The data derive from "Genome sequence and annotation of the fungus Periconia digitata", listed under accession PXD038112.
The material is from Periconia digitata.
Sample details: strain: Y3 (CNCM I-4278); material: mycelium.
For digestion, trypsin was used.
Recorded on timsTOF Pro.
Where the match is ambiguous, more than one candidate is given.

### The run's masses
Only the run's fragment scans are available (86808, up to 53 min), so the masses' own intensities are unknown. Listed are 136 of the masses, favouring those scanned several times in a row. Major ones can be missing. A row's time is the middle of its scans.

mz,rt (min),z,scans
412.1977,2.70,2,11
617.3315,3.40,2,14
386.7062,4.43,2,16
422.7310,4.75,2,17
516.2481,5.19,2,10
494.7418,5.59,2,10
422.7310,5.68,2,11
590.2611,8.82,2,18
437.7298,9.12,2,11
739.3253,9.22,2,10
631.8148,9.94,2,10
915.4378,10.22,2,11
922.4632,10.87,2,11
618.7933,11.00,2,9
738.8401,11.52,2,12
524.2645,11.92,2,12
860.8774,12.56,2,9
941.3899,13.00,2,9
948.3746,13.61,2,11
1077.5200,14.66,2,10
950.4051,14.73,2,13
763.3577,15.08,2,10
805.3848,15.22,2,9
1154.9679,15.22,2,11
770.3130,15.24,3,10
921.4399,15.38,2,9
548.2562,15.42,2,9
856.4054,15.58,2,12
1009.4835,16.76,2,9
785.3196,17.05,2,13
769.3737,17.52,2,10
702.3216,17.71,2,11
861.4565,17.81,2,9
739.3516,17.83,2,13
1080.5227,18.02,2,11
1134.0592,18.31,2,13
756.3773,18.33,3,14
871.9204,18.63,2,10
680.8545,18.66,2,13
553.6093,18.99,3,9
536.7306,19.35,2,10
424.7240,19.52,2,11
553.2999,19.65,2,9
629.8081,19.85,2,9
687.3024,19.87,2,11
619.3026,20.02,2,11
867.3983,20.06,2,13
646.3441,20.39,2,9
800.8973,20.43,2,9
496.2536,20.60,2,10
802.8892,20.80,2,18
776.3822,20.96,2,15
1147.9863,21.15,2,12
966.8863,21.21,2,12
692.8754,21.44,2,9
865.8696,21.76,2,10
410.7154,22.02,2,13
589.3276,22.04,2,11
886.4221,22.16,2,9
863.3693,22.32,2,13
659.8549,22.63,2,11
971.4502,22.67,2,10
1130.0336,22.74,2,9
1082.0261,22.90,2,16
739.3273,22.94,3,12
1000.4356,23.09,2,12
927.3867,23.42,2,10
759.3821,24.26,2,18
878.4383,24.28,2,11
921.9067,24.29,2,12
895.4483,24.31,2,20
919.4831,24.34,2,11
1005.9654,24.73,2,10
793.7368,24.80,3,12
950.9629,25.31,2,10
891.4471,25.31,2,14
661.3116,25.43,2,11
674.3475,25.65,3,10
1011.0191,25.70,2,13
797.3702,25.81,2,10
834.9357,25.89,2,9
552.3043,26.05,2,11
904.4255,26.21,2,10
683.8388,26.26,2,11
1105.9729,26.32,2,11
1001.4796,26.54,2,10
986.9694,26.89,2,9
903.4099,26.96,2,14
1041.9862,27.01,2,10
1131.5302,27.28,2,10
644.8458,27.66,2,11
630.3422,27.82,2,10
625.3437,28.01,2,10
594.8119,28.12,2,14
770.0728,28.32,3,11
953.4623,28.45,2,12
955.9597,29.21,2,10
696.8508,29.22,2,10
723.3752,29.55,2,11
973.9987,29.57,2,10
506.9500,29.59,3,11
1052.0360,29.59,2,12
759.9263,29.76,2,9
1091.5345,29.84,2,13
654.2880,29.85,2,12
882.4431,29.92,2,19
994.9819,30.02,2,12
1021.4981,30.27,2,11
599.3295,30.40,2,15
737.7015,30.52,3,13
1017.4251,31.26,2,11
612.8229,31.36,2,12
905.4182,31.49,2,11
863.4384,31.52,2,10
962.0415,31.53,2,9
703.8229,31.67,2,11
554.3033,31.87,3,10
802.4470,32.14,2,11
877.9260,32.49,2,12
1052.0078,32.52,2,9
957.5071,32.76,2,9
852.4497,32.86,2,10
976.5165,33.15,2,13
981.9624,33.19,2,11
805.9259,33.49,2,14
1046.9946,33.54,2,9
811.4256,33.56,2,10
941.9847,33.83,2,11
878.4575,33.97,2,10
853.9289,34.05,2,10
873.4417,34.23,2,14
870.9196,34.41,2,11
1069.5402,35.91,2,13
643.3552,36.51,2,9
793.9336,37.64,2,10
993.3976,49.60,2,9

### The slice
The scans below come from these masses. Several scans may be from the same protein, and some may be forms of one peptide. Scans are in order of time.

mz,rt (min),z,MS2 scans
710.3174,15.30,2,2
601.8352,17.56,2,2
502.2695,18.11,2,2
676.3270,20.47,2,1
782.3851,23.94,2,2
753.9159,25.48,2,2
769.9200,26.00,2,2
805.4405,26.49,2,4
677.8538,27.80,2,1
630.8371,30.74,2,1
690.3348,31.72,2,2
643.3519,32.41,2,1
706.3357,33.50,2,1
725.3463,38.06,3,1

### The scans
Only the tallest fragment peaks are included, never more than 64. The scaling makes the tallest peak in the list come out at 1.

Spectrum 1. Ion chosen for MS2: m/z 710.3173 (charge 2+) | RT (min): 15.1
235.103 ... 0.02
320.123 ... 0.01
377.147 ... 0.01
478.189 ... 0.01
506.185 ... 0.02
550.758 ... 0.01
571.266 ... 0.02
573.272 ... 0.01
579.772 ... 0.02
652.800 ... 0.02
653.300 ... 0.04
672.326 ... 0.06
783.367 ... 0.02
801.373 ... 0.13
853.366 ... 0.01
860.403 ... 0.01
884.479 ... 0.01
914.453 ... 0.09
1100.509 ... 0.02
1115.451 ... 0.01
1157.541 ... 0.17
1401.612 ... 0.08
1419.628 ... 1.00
Top candidate: no reliable match

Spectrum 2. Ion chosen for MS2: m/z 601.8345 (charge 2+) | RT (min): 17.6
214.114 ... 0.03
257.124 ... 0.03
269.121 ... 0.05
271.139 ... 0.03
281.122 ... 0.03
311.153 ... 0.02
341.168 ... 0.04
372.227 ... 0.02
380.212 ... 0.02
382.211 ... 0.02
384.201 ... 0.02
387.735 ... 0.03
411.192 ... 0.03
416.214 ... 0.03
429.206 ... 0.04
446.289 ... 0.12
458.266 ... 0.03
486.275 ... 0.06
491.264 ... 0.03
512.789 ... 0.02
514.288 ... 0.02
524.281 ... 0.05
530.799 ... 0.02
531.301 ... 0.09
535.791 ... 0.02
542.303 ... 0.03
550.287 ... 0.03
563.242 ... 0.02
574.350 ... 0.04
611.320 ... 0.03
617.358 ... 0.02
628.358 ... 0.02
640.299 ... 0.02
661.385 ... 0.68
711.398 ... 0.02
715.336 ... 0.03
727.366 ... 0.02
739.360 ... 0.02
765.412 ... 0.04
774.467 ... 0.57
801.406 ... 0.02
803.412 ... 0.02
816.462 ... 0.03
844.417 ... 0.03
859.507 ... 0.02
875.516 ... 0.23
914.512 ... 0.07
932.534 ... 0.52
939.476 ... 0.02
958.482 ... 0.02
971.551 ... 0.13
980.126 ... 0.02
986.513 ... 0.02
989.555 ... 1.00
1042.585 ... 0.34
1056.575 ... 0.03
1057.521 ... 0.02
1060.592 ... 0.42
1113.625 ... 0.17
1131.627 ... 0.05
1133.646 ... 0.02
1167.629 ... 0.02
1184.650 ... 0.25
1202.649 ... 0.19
Top candidate: AAAGGTLSQSLVK
P(correct): 99%
Protein: glutamate-5-semialdehyde dehydrogenase (PDIGIT_LOCUS7640, A0A9W4XJT8)
Ion assignments:
214.114 b3
257.124 int AAGG
271.139 b4
387.735 y7++
411.192 b6-H2O
416.214 int LSQS
429.206 b6
446.289 y4
458.266 y9-NH3++
486.275 y10-H2O++
524.281 b7-H2O
530.799 y11++
574.350 y5
611.320 b8-H2O
661.385 y6
739.360 b9-H2O
774.467 y7
844.417 b10
875.516 y8
914.512 y9-H2O
932.534 y9
939.476 b11-H2O
971.551 y10-H2O
989.555 y10
1042.585 y11-H2O
1056.575 b12
1060.592 y11
1113.625 y12-H2O
1131.627 y12

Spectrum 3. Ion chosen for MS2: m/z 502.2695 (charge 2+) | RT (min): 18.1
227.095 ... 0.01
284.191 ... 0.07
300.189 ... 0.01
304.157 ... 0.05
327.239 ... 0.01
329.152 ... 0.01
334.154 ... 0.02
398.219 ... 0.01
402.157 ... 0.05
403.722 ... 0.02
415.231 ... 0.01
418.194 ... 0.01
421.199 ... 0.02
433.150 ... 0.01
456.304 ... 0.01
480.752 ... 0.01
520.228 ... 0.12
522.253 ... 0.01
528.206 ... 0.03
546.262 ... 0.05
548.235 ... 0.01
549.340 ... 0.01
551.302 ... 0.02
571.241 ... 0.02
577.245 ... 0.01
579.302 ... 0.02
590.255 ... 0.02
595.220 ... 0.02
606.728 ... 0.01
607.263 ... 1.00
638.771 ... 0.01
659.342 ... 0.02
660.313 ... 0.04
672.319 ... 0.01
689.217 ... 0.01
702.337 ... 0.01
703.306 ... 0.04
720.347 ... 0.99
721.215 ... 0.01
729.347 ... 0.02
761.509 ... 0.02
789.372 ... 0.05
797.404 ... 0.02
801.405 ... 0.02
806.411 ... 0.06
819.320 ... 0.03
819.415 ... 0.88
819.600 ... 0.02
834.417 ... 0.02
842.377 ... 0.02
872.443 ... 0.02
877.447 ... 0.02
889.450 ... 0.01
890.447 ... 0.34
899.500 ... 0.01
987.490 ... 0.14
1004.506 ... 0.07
Top candidate: LAVLSTDER
P(correct): 99%
Protein: glutamate-5-semialdehyde dehydrogenase (PDIGIT_LOCUS7640, A0A9W4XJT8)
Ion assignments:
284.191 b3
300.189 int VLS
304.157 y2
402.157 y3-NH3
433.150 int STDE
520.228 y4
607.263 y5
702.337 y6-H2O
703.306 y6-NH3
720.347 y6
801.405 y7-H2O
819.415 y7
872.443 y8-H2O
890.447 y8

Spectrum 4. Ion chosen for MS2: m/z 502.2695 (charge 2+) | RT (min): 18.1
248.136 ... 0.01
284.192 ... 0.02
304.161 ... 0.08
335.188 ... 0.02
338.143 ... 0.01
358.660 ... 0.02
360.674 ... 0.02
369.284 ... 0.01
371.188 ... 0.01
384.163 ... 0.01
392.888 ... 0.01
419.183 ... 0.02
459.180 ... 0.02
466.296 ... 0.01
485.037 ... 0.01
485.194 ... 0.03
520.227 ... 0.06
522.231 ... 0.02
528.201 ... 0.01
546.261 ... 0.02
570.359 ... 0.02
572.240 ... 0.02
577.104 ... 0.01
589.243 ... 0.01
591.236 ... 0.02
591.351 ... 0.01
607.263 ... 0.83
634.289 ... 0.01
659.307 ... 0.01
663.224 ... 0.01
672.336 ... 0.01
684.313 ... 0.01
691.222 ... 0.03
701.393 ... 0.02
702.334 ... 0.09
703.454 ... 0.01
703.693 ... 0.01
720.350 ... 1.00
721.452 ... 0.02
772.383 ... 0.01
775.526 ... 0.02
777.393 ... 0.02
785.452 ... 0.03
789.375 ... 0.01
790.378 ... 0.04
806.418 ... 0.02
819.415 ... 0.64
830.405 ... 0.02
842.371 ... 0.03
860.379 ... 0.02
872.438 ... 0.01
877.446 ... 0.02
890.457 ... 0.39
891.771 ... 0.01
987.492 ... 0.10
The same precursor as scan 3 and at about the same time. The peaks in common include that scan's b3, y2, y4, y5, y6, y7 and y8.
Top candidate: LAVLSTDER
P(correct): 99%
Protein: glutamate-5-semialdehyde dehydrogenase (PDIGIT_LOCUS7640, A0A9W4XJT8)
Ion assignments:
284.192 b3
304.161 y2
360.674 y6++
419.183 y3
466.296 b5-H2O
520.227 y4
589.243 y5-H2O
607.263 y5
702.334 y6-H2O
720.350 y6
819.415 y7
872.438 y8-H2O
890.457 y8

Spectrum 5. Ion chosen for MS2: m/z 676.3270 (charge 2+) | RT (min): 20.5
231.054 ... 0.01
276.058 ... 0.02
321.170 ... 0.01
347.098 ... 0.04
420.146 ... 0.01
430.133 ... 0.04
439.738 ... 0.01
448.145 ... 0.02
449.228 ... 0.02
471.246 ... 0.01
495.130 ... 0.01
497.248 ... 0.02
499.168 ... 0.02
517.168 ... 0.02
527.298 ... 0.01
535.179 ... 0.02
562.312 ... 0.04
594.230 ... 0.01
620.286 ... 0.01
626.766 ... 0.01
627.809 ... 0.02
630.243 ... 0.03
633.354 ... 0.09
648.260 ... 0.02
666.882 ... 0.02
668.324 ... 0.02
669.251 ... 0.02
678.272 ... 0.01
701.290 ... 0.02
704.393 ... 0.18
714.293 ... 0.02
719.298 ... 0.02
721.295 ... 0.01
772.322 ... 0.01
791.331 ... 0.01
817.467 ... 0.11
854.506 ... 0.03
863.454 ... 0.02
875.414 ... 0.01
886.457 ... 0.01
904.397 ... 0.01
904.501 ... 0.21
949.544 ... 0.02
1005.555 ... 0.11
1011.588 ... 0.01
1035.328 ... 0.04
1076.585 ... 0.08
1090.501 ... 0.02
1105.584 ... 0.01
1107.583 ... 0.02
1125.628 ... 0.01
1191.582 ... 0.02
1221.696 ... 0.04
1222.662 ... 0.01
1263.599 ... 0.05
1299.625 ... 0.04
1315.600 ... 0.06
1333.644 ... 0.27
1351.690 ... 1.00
Top candidate: C(cam)DATSLAALQSSK
P(correct): 99%
Protein: glutamate-5-semialdehyde dehydrogenase (PDIGIT_LOCUS7640, A0A9W4XJT8)
Ion assignments:
276.058 b2
321.170 y3
347.098 b3
430.133 b4-H2O
448.145 b4
449.228 y4
517.168 b5-H2O
535.179 b5
562.312 y5
630.243 b6-H2O
633.354 y6
648.260 b6
701.290 b7-H2O
704.393 y7
719.298 b7
772.322 b8-H2O
817.467 y8
904.501 y9
1005.555 y10
1076.585 y11

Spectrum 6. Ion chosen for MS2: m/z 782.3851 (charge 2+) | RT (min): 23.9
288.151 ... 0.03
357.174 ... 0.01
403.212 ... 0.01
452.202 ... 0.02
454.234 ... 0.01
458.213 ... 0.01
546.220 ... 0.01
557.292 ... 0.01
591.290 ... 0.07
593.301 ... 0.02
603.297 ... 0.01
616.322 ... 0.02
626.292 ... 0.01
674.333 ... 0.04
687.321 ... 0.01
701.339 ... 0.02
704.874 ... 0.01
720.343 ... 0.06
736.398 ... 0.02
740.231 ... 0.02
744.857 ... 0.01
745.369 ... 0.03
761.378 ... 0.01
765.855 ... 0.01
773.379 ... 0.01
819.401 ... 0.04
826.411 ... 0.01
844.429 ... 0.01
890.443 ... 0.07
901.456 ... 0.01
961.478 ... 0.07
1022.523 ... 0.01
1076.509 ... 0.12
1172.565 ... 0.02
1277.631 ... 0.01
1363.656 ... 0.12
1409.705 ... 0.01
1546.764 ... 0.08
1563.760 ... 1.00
Top candidate: TVSSLDAAVEHINAH
P(correct): 99%
Protein: glutamate-5-semialdehyde dehydrogenase (PDIGIT_LOCUS7640, A0A9W4XJT8)
Ion assignments:
288.151 b3
357.174 b4-H2O
454.234 y4
591.290 y5
603.297 b6
674.333 b7
720.343 y6
745.369 b8
773.379 precursor-H2O++
819.401 y7
826.411 b9-H2O
844.429 b9
890.443 y8
961.478 y9
1076.509 y10
1172.565 y11-NH3
1363.656 y13
1563.760 precursor

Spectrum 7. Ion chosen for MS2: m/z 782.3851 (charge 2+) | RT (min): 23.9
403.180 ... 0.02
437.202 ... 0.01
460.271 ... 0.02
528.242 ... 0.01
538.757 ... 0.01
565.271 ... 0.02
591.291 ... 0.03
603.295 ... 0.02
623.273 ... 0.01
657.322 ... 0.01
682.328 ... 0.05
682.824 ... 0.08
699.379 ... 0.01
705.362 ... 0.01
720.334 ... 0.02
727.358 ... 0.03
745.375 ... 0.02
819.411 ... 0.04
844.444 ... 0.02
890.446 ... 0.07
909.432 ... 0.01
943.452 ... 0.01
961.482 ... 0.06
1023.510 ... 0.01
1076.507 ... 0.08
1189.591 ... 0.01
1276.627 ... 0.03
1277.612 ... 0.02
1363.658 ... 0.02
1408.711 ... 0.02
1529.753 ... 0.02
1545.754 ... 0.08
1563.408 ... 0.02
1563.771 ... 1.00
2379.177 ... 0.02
The same precursor as scan 6 and at about the same time. Shared peaks include scan 6's b9, y5, y6, y7, y8, y9, y10 and y13.
Top candidate: TVSSLDAAVEHINAH
P(correct): 99%
Protein: glutamate-5-semialdehyde dehydrogenase (PDIGIT_LOCUS7640, A0A9W4XJT8)
Ion assignments:
403.180 int SSLD
538.757 y10++
591.291 y5
603.295 b6
682.328 y13++
682.824 y13++ iso1
720.334 y6
727.358 b8-H2O
745.375 b8
819.411 y7
844.444 b9
890.446 y8
961.482 y9
1076.507 y10
1189.591 y11
1276.627 y12
1363.658 y13
1408.711 b14
1563.771 precursor

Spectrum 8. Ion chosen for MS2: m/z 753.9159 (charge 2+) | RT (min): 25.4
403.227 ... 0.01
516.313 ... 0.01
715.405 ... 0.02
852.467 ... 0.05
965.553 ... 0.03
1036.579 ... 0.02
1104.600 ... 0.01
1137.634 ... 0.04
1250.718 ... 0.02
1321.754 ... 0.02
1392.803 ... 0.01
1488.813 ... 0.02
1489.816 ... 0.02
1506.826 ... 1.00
Top candidate: NAALTAIHQALAQGK
P(correct): 99%
Protein: glutamate-5-semialdehyde dehydrogenase (PDIGIT_LOCUS7640, A0A9W4XJT8)
Ion assignments:
403.227 y4
516.313 y5
715.405 y7
852.467 y8
965.553 y9
1036.579 y10
1104.600 b11
1137.634 y11
1250.718 y12
1321.754 y13
1392.803 y14
1506.826 precursor

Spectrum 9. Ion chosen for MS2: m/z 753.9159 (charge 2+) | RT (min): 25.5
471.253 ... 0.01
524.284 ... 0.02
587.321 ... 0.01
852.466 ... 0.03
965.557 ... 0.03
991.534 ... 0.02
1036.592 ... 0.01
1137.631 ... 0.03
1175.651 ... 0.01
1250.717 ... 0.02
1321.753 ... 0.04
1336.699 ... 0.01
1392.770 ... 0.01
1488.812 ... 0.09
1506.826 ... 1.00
Same precursor as scan 8 and at about the same time. Recurring here: scan 8's y8, y9, y10, y11, y12 and y13.
Top candidate: NAALTAIHQALAQGK
P(correct): 99%
Protein: glutamate-5-semialdehyde dehydrogenase (PDIGIT_LOCUS7640, A0A9W4XJT8)
Ion assignments:
471.253 b5
524.284 b6-H2O
852.466 y8
965.557 y9
991.534 b10
1036.592 y10
1137.631 y11
1175.651 b12
1250.717 y12
1321.753 y13
1392.770 y14
1506.826 precursor

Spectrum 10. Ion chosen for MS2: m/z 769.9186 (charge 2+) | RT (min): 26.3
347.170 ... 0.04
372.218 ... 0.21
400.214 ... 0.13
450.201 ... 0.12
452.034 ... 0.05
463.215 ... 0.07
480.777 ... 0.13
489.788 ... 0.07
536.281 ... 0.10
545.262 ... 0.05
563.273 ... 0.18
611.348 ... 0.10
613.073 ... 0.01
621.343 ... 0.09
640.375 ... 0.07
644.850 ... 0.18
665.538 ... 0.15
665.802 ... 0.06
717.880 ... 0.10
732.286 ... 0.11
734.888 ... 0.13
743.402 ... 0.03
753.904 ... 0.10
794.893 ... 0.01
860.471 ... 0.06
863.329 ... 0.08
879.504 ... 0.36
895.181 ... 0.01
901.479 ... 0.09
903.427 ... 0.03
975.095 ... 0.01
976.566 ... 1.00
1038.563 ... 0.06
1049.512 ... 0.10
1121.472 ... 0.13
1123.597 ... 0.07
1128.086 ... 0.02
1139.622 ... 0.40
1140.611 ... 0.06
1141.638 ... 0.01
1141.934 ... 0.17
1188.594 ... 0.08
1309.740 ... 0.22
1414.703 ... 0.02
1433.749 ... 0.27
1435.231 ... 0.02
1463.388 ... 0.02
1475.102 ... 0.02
Top candidate: TQGIYPLQNIHVR
P(correct): 80%
Protein: Small ribosomal subunit protein eS1 (RPS1, A0A9W4UCS7), if the peptide is right
Ion assignments:
372.218 a4
400.214 b4
545.262 b5-H2O
563.273 b5
621.343 y5-NH3
879.504 y7
901.479 b8
976.566 y8
1139.622 y9
1309.740 y11

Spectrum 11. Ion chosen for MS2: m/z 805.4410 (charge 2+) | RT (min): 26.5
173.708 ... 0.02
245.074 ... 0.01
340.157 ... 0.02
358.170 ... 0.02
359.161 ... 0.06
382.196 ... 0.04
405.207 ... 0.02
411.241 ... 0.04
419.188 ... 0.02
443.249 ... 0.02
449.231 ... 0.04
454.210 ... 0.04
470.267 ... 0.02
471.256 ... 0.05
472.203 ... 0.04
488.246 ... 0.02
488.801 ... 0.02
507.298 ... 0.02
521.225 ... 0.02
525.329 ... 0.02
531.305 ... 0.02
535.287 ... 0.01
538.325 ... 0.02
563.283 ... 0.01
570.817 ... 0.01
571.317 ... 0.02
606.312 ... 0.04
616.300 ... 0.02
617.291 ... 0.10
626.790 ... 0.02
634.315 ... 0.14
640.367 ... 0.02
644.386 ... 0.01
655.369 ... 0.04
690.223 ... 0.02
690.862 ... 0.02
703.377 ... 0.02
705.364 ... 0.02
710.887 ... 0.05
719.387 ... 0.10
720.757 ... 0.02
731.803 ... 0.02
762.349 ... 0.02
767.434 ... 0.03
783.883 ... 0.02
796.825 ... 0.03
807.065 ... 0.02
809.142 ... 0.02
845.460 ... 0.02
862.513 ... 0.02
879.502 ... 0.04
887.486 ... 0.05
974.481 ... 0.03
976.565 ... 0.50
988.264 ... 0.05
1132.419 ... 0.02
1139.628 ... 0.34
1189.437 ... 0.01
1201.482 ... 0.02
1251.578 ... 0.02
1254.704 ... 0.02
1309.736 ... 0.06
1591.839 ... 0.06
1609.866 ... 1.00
Top candidate: ATQGIYPLQNIHVR
P(correct): 90%
Protein: Small ribosomal subunit protein eS1 (RPS1, A0A9W4UCS7)
Ion assignments:
340.157 b4-H2O
358.170 b4
411.241 y3
471.256 b5
507.298 y4-NH3
616.300 b6-H2O
617.291 b6-NH3
634.315 b6
655.369 y11++
710.887 y12-NH3++
879.502 y7
976.565 y8
1139.628 y9
1309.736 y11
1609.866 precursor

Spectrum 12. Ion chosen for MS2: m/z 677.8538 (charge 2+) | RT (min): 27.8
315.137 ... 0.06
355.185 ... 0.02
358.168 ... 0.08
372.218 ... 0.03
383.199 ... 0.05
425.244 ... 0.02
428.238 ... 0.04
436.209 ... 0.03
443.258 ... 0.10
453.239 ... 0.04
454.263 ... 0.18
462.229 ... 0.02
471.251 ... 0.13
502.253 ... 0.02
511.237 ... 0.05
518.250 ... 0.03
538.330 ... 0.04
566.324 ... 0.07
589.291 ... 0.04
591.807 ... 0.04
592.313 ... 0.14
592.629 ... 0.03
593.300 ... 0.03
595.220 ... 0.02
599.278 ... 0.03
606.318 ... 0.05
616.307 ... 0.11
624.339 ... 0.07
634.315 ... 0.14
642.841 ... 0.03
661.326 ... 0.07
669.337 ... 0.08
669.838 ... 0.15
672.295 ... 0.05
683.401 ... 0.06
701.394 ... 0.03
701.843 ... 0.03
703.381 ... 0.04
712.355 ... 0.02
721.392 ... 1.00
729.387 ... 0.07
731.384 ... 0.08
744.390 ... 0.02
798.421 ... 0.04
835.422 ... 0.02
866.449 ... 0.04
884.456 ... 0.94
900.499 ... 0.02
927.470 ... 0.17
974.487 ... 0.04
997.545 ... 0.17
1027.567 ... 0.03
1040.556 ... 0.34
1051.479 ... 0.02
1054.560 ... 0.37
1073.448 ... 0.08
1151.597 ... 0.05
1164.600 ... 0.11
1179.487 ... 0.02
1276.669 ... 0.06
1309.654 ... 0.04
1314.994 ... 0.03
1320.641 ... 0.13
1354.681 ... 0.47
Compared with scan 11, this peptide measures about 255.17 Da lighter. The peaks in common include that scan's b4, b5 and b6. Moved by the same mass: scan 11's y7 to 624.339 (y5 here), y8 to 721.392 (y6 here), y9 to 884.456 (y7 here), y11 to 1054.560 (y9 here).
Top candidate: ATQGIYPLQNIH
P(correct): 99%
Protein: Small ribosomal subunit protein eS1 (RPS1, A0A9W4UCS7)
Ion assignments:
358.168 b4
383.199 y3
443.258 a5
453.239 b5-H2O
462.229 int QGIY
471.251 b5
566.324 int PLQNI
591.807 y10++
606.318 a6
616.307 b6-H2O
624.339 y5
634.315 b6
669.337 precursor-NH3++
721.392 y6
884.456 y7
997.545 y8
1054.560 y9

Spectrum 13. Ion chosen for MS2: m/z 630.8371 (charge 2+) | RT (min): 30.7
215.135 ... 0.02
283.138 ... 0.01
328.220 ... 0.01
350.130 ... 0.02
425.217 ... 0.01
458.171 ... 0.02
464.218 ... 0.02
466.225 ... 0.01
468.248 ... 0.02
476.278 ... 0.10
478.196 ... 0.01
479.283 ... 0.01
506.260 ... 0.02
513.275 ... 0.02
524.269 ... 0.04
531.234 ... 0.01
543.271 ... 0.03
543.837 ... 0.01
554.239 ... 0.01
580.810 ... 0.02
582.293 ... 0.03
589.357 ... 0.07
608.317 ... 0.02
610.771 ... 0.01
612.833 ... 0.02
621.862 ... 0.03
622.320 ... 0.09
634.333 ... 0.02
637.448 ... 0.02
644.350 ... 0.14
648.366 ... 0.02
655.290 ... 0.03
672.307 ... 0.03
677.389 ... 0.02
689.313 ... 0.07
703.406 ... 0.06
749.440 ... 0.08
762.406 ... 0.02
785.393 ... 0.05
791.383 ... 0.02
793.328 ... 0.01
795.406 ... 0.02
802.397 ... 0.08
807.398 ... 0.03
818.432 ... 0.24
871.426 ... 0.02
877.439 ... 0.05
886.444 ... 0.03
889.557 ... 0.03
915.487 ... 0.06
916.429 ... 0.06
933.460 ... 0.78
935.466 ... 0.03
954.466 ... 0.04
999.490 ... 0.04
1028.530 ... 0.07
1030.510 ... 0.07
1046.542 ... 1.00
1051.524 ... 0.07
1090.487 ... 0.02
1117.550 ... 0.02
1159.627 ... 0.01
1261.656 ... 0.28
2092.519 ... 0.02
Top candidate: TLLDDNLTLSR
P(correct): 99%
Protein: glutamate-5-semialdehyde dehydrogenase (PDIGIT_LOCUS7640, A0A9W4XJT8)
Ion assignments:
215.135 b2
328.220 b3
476.278 y4
589.357 y5
622.320 precursor-NH3++
655.290 b6-NH3
672.307 b6
703.406 y6
785.393 b7
818.432 y7
886.444 b8
916.429 y8-NH3
933.460 y8
1028.530 y9-H2O
1046.542 y9
1159.627 y10

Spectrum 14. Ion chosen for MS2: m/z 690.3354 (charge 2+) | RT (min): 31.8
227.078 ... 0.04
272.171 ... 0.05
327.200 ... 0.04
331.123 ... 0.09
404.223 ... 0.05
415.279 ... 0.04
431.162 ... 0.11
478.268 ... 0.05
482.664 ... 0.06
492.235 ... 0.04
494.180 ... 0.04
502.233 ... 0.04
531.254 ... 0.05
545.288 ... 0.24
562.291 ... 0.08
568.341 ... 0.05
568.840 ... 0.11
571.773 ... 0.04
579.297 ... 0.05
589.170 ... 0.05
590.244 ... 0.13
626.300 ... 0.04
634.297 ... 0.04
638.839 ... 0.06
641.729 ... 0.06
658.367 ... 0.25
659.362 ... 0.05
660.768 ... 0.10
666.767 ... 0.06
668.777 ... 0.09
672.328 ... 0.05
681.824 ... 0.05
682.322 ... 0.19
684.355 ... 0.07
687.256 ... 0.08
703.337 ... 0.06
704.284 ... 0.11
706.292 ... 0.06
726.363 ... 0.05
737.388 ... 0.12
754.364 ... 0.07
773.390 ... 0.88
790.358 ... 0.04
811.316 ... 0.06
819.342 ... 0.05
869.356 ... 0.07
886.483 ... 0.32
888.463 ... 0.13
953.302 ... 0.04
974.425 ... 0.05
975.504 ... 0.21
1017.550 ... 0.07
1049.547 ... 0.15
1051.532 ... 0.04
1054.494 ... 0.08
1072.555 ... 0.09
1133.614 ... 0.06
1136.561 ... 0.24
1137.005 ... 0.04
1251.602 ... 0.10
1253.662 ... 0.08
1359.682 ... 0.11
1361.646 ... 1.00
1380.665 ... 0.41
Top candidate: QDSYIDLC(cam)IPR
P(correct): 99%
Protein: glutamate-5-semialdehyde dehydrogenase (PDIGIT_LOCUS7640, A0A9W4XJT8)
Ion assignments:
272.171 y2
331.123 b3
494.180 b4
502.233 int IDLC(cam)
545.288 y4
590.244 b5-NH3
626.300 y10++
658.367 y5
681.824 precursor-NH3++
704.284 b6-H2O
773.390 y6
886.483 y7
1049.547 y8
1136.561 y9
1251.602 y10

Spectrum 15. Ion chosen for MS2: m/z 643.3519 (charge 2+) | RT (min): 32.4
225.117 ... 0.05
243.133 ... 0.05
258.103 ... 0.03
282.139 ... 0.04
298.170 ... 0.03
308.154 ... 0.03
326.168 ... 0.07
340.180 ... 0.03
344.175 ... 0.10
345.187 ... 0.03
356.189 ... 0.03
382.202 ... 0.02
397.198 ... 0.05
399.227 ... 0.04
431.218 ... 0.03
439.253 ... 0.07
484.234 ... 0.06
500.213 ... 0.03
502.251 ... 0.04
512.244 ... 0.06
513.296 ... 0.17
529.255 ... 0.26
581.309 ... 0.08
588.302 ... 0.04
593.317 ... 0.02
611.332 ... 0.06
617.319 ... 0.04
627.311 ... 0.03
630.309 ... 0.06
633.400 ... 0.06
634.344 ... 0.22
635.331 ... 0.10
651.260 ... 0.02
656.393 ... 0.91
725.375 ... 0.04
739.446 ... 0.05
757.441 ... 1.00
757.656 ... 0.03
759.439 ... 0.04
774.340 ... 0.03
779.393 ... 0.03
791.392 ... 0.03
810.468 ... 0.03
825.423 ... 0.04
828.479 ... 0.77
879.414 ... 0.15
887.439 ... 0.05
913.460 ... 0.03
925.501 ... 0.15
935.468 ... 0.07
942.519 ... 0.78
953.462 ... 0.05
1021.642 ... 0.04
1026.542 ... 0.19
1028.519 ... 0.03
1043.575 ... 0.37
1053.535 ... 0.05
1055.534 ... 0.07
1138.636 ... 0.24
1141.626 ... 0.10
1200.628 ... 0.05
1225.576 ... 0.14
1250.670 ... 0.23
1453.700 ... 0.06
Top candidate: (ac)-SLTNATPLEVAK
P(correct): 90%
Protein: glutamate-5-semialdehyde dehydrogenase (PDIGIT_LOCUS7640, A0A9W4XJT8)
Ion assignments:
243.133 b2
326.168 b3-H2O
344.175 b3
439.253 int PLEV
529.255 b5
630.309 b6
634.344 precursor-H2O++
656.393 y6
757.441 y7
810.468 y8-H2O
828.479 y8
925.501 y9-NH3
942.519 y9
1026.542 y10-NH3
1043.575 y10
1138.636 y11-H2O

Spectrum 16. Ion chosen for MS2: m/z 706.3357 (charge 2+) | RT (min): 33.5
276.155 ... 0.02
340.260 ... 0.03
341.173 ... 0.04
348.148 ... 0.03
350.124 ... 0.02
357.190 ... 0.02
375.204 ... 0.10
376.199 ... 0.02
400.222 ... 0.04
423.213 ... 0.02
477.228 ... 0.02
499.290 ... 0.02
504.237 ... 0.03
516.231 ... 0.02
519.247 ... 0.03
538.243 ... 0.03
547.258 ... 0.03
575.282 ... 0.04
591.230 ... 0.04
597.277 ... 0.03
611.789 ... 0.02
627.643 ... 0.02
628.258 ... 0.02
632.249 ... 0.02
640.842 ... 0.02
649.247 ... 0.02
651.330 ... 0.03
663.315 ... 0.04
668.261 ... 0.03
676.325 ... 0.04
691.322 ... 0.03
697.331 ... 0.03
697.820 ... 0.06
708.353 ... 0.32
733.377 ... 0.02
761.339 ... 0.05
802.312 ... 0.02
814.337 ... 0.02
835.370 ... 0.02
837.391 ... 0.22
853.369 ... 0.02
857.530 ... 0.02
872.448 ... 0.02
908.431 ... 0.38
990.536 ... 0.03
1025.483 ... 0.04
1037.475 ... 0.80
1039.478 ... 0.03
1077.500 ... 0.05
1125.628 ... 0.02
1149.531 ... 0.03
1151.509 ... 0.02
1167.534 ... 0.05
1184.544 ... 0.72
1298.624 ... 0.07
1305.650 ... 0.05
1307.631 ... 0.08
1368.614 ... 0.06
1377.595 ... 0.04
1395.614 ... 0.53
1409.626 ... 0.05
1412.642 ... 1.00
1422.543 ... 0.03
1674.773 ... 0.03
Top candidate: NLFEAEGIDFEK
P(correct): 99%
Protein: Uncharacterized protein (PDIGIT_LOCUS13237, A0A9W4XQ22)
Ion assignments:
276.155 y2
357.190 b3-H2O
375.204 b3
504.237 b4
519.247 y9++
538.243 y4
575.282 b5
651.330 y5
691.322 y6-NH3
697.331 precursor-H2O++
697.820 precursor-NH3++
708.353 y6
761.339 b7
837.391 y7
908.431 y8
1037.475 y9
1167.534 y10-NH3
1184.544 y10

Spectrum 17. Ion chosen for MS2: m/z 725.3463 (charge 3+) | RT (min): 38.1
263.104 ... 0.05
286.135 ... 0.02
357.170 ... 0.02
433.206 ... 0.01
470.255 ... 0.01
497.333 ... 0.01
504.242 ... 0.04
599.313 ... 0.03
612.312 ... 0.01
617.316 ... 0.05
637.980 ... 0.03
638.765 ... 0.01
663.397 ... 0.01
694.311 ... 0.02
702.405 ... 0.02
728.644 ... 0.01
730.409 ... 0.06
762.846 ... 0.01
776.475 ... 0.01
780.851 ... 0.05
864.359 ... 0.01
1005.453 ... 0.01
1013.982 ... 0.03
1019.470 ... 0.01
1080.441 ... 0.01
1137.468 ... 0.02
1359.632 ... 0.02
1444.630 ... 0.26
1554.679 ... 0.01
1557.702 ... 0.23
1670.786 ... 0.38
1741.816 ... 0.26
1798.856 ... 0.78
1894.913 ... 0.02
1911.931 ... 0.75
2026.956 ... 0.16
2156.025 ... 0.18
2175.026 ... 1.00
Top candidate: FDLGALLGLHGESSQDDSGQK
P(correct): 99%
Protein: Small ribosomal subunit protein eS1 (RPS1, A0A9W4UCS7)
Ion assignments:
263.104 b2
433.206 b4
504.242 b5
599.313 b6-H2O
612.312 b12++
617.316 b6
637.980 y19+++
694.311 y13++
730.409 b7
864.359 y8
1005.453 b20-H2O++
1013.982 y20++
1080.441 y10
1137.468 y11
1444.630 y14
1557.702 y15
1670.786 y16
1741.816 y17
1798.856 y18
1894.913 y19-NH3
1911.931 y19
2026.956 y20

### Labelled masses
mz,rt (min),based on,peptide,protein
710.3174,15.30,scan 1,no label,-
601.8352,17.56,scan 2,AAAGGTLSQSLVK,glutamate-5-semialdehyde dehydrogenase (A0A9W4XJT8)
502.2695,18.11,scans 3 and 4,LAVLSTDER,glutamate-5-semialdehyde dehydrogenase (A0A9W4XJT8)
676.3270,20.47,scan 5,C(cam)DATSLAALQSSK,glutamate-5-semialdehyde dehydrogenase (A0A9W4XJT8)
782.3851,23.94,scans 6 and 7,TVSSLDAAVEHINAH,glutamate-5-semialdehyde dehydrogenase (A0A9W4XJT8)
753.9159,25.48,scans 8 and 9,NAALTAIHQALAQGK,glutamate-5-semialdehyde dehydrogenase (A0A9W4XJT8)
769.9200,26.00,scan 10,TQGIYPLQNIHVR (uncertain),"RPS1, if the peptide is right"
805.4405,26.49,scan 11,ATQGIYPLQNIHVR,RPS1
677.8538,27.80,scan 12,ATQGIYPLQNIH,RPS1
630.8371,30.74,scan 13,TLLDDNLTLSR,glutamate-5-semialdehyde dehydrogenase (A0A9W4XJT8)
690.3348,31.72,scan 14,QDSYIDLC(cam)IPR,glutamate-5-semialdehyde dehydrogenase (A0A9W4XJT8)
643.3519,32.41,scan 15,(ac)-SLTNATPLEVAK,glutamate-5-semialdehyde dehydrogenase (A0A9W4XJT8)
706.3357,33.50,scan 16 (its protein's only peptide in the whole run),NLFEAEGIDFEK,Uncharacterized protein (A0A9W4XQ22) (rests on one peptide)
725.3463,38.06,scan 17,FDLGALLGLHGESSQDDSGQK,RPS1

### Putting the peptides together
- Scans 2, 3, 4, 5, 6, 7, 8, 9, 13, 14 and 15: 8 peptides of glutamate-5-semialdehyde dehydrogenase (PDIGIT_LOCUS7640, A0A9W4XJT8). These scans cover residues 2-13, 22-45, 62-74, 108-118, 199-209, 295-307 and 338-352 of its 475 residues.
- Scans 11, 12 and 17: 3 peptides of Small ribosomal subunit protein eS1 (RPS1, A0A9W4UCS7). These scans cover residues 199-212 and 222-242 of its 255 residues. Scan 10 may belong here too.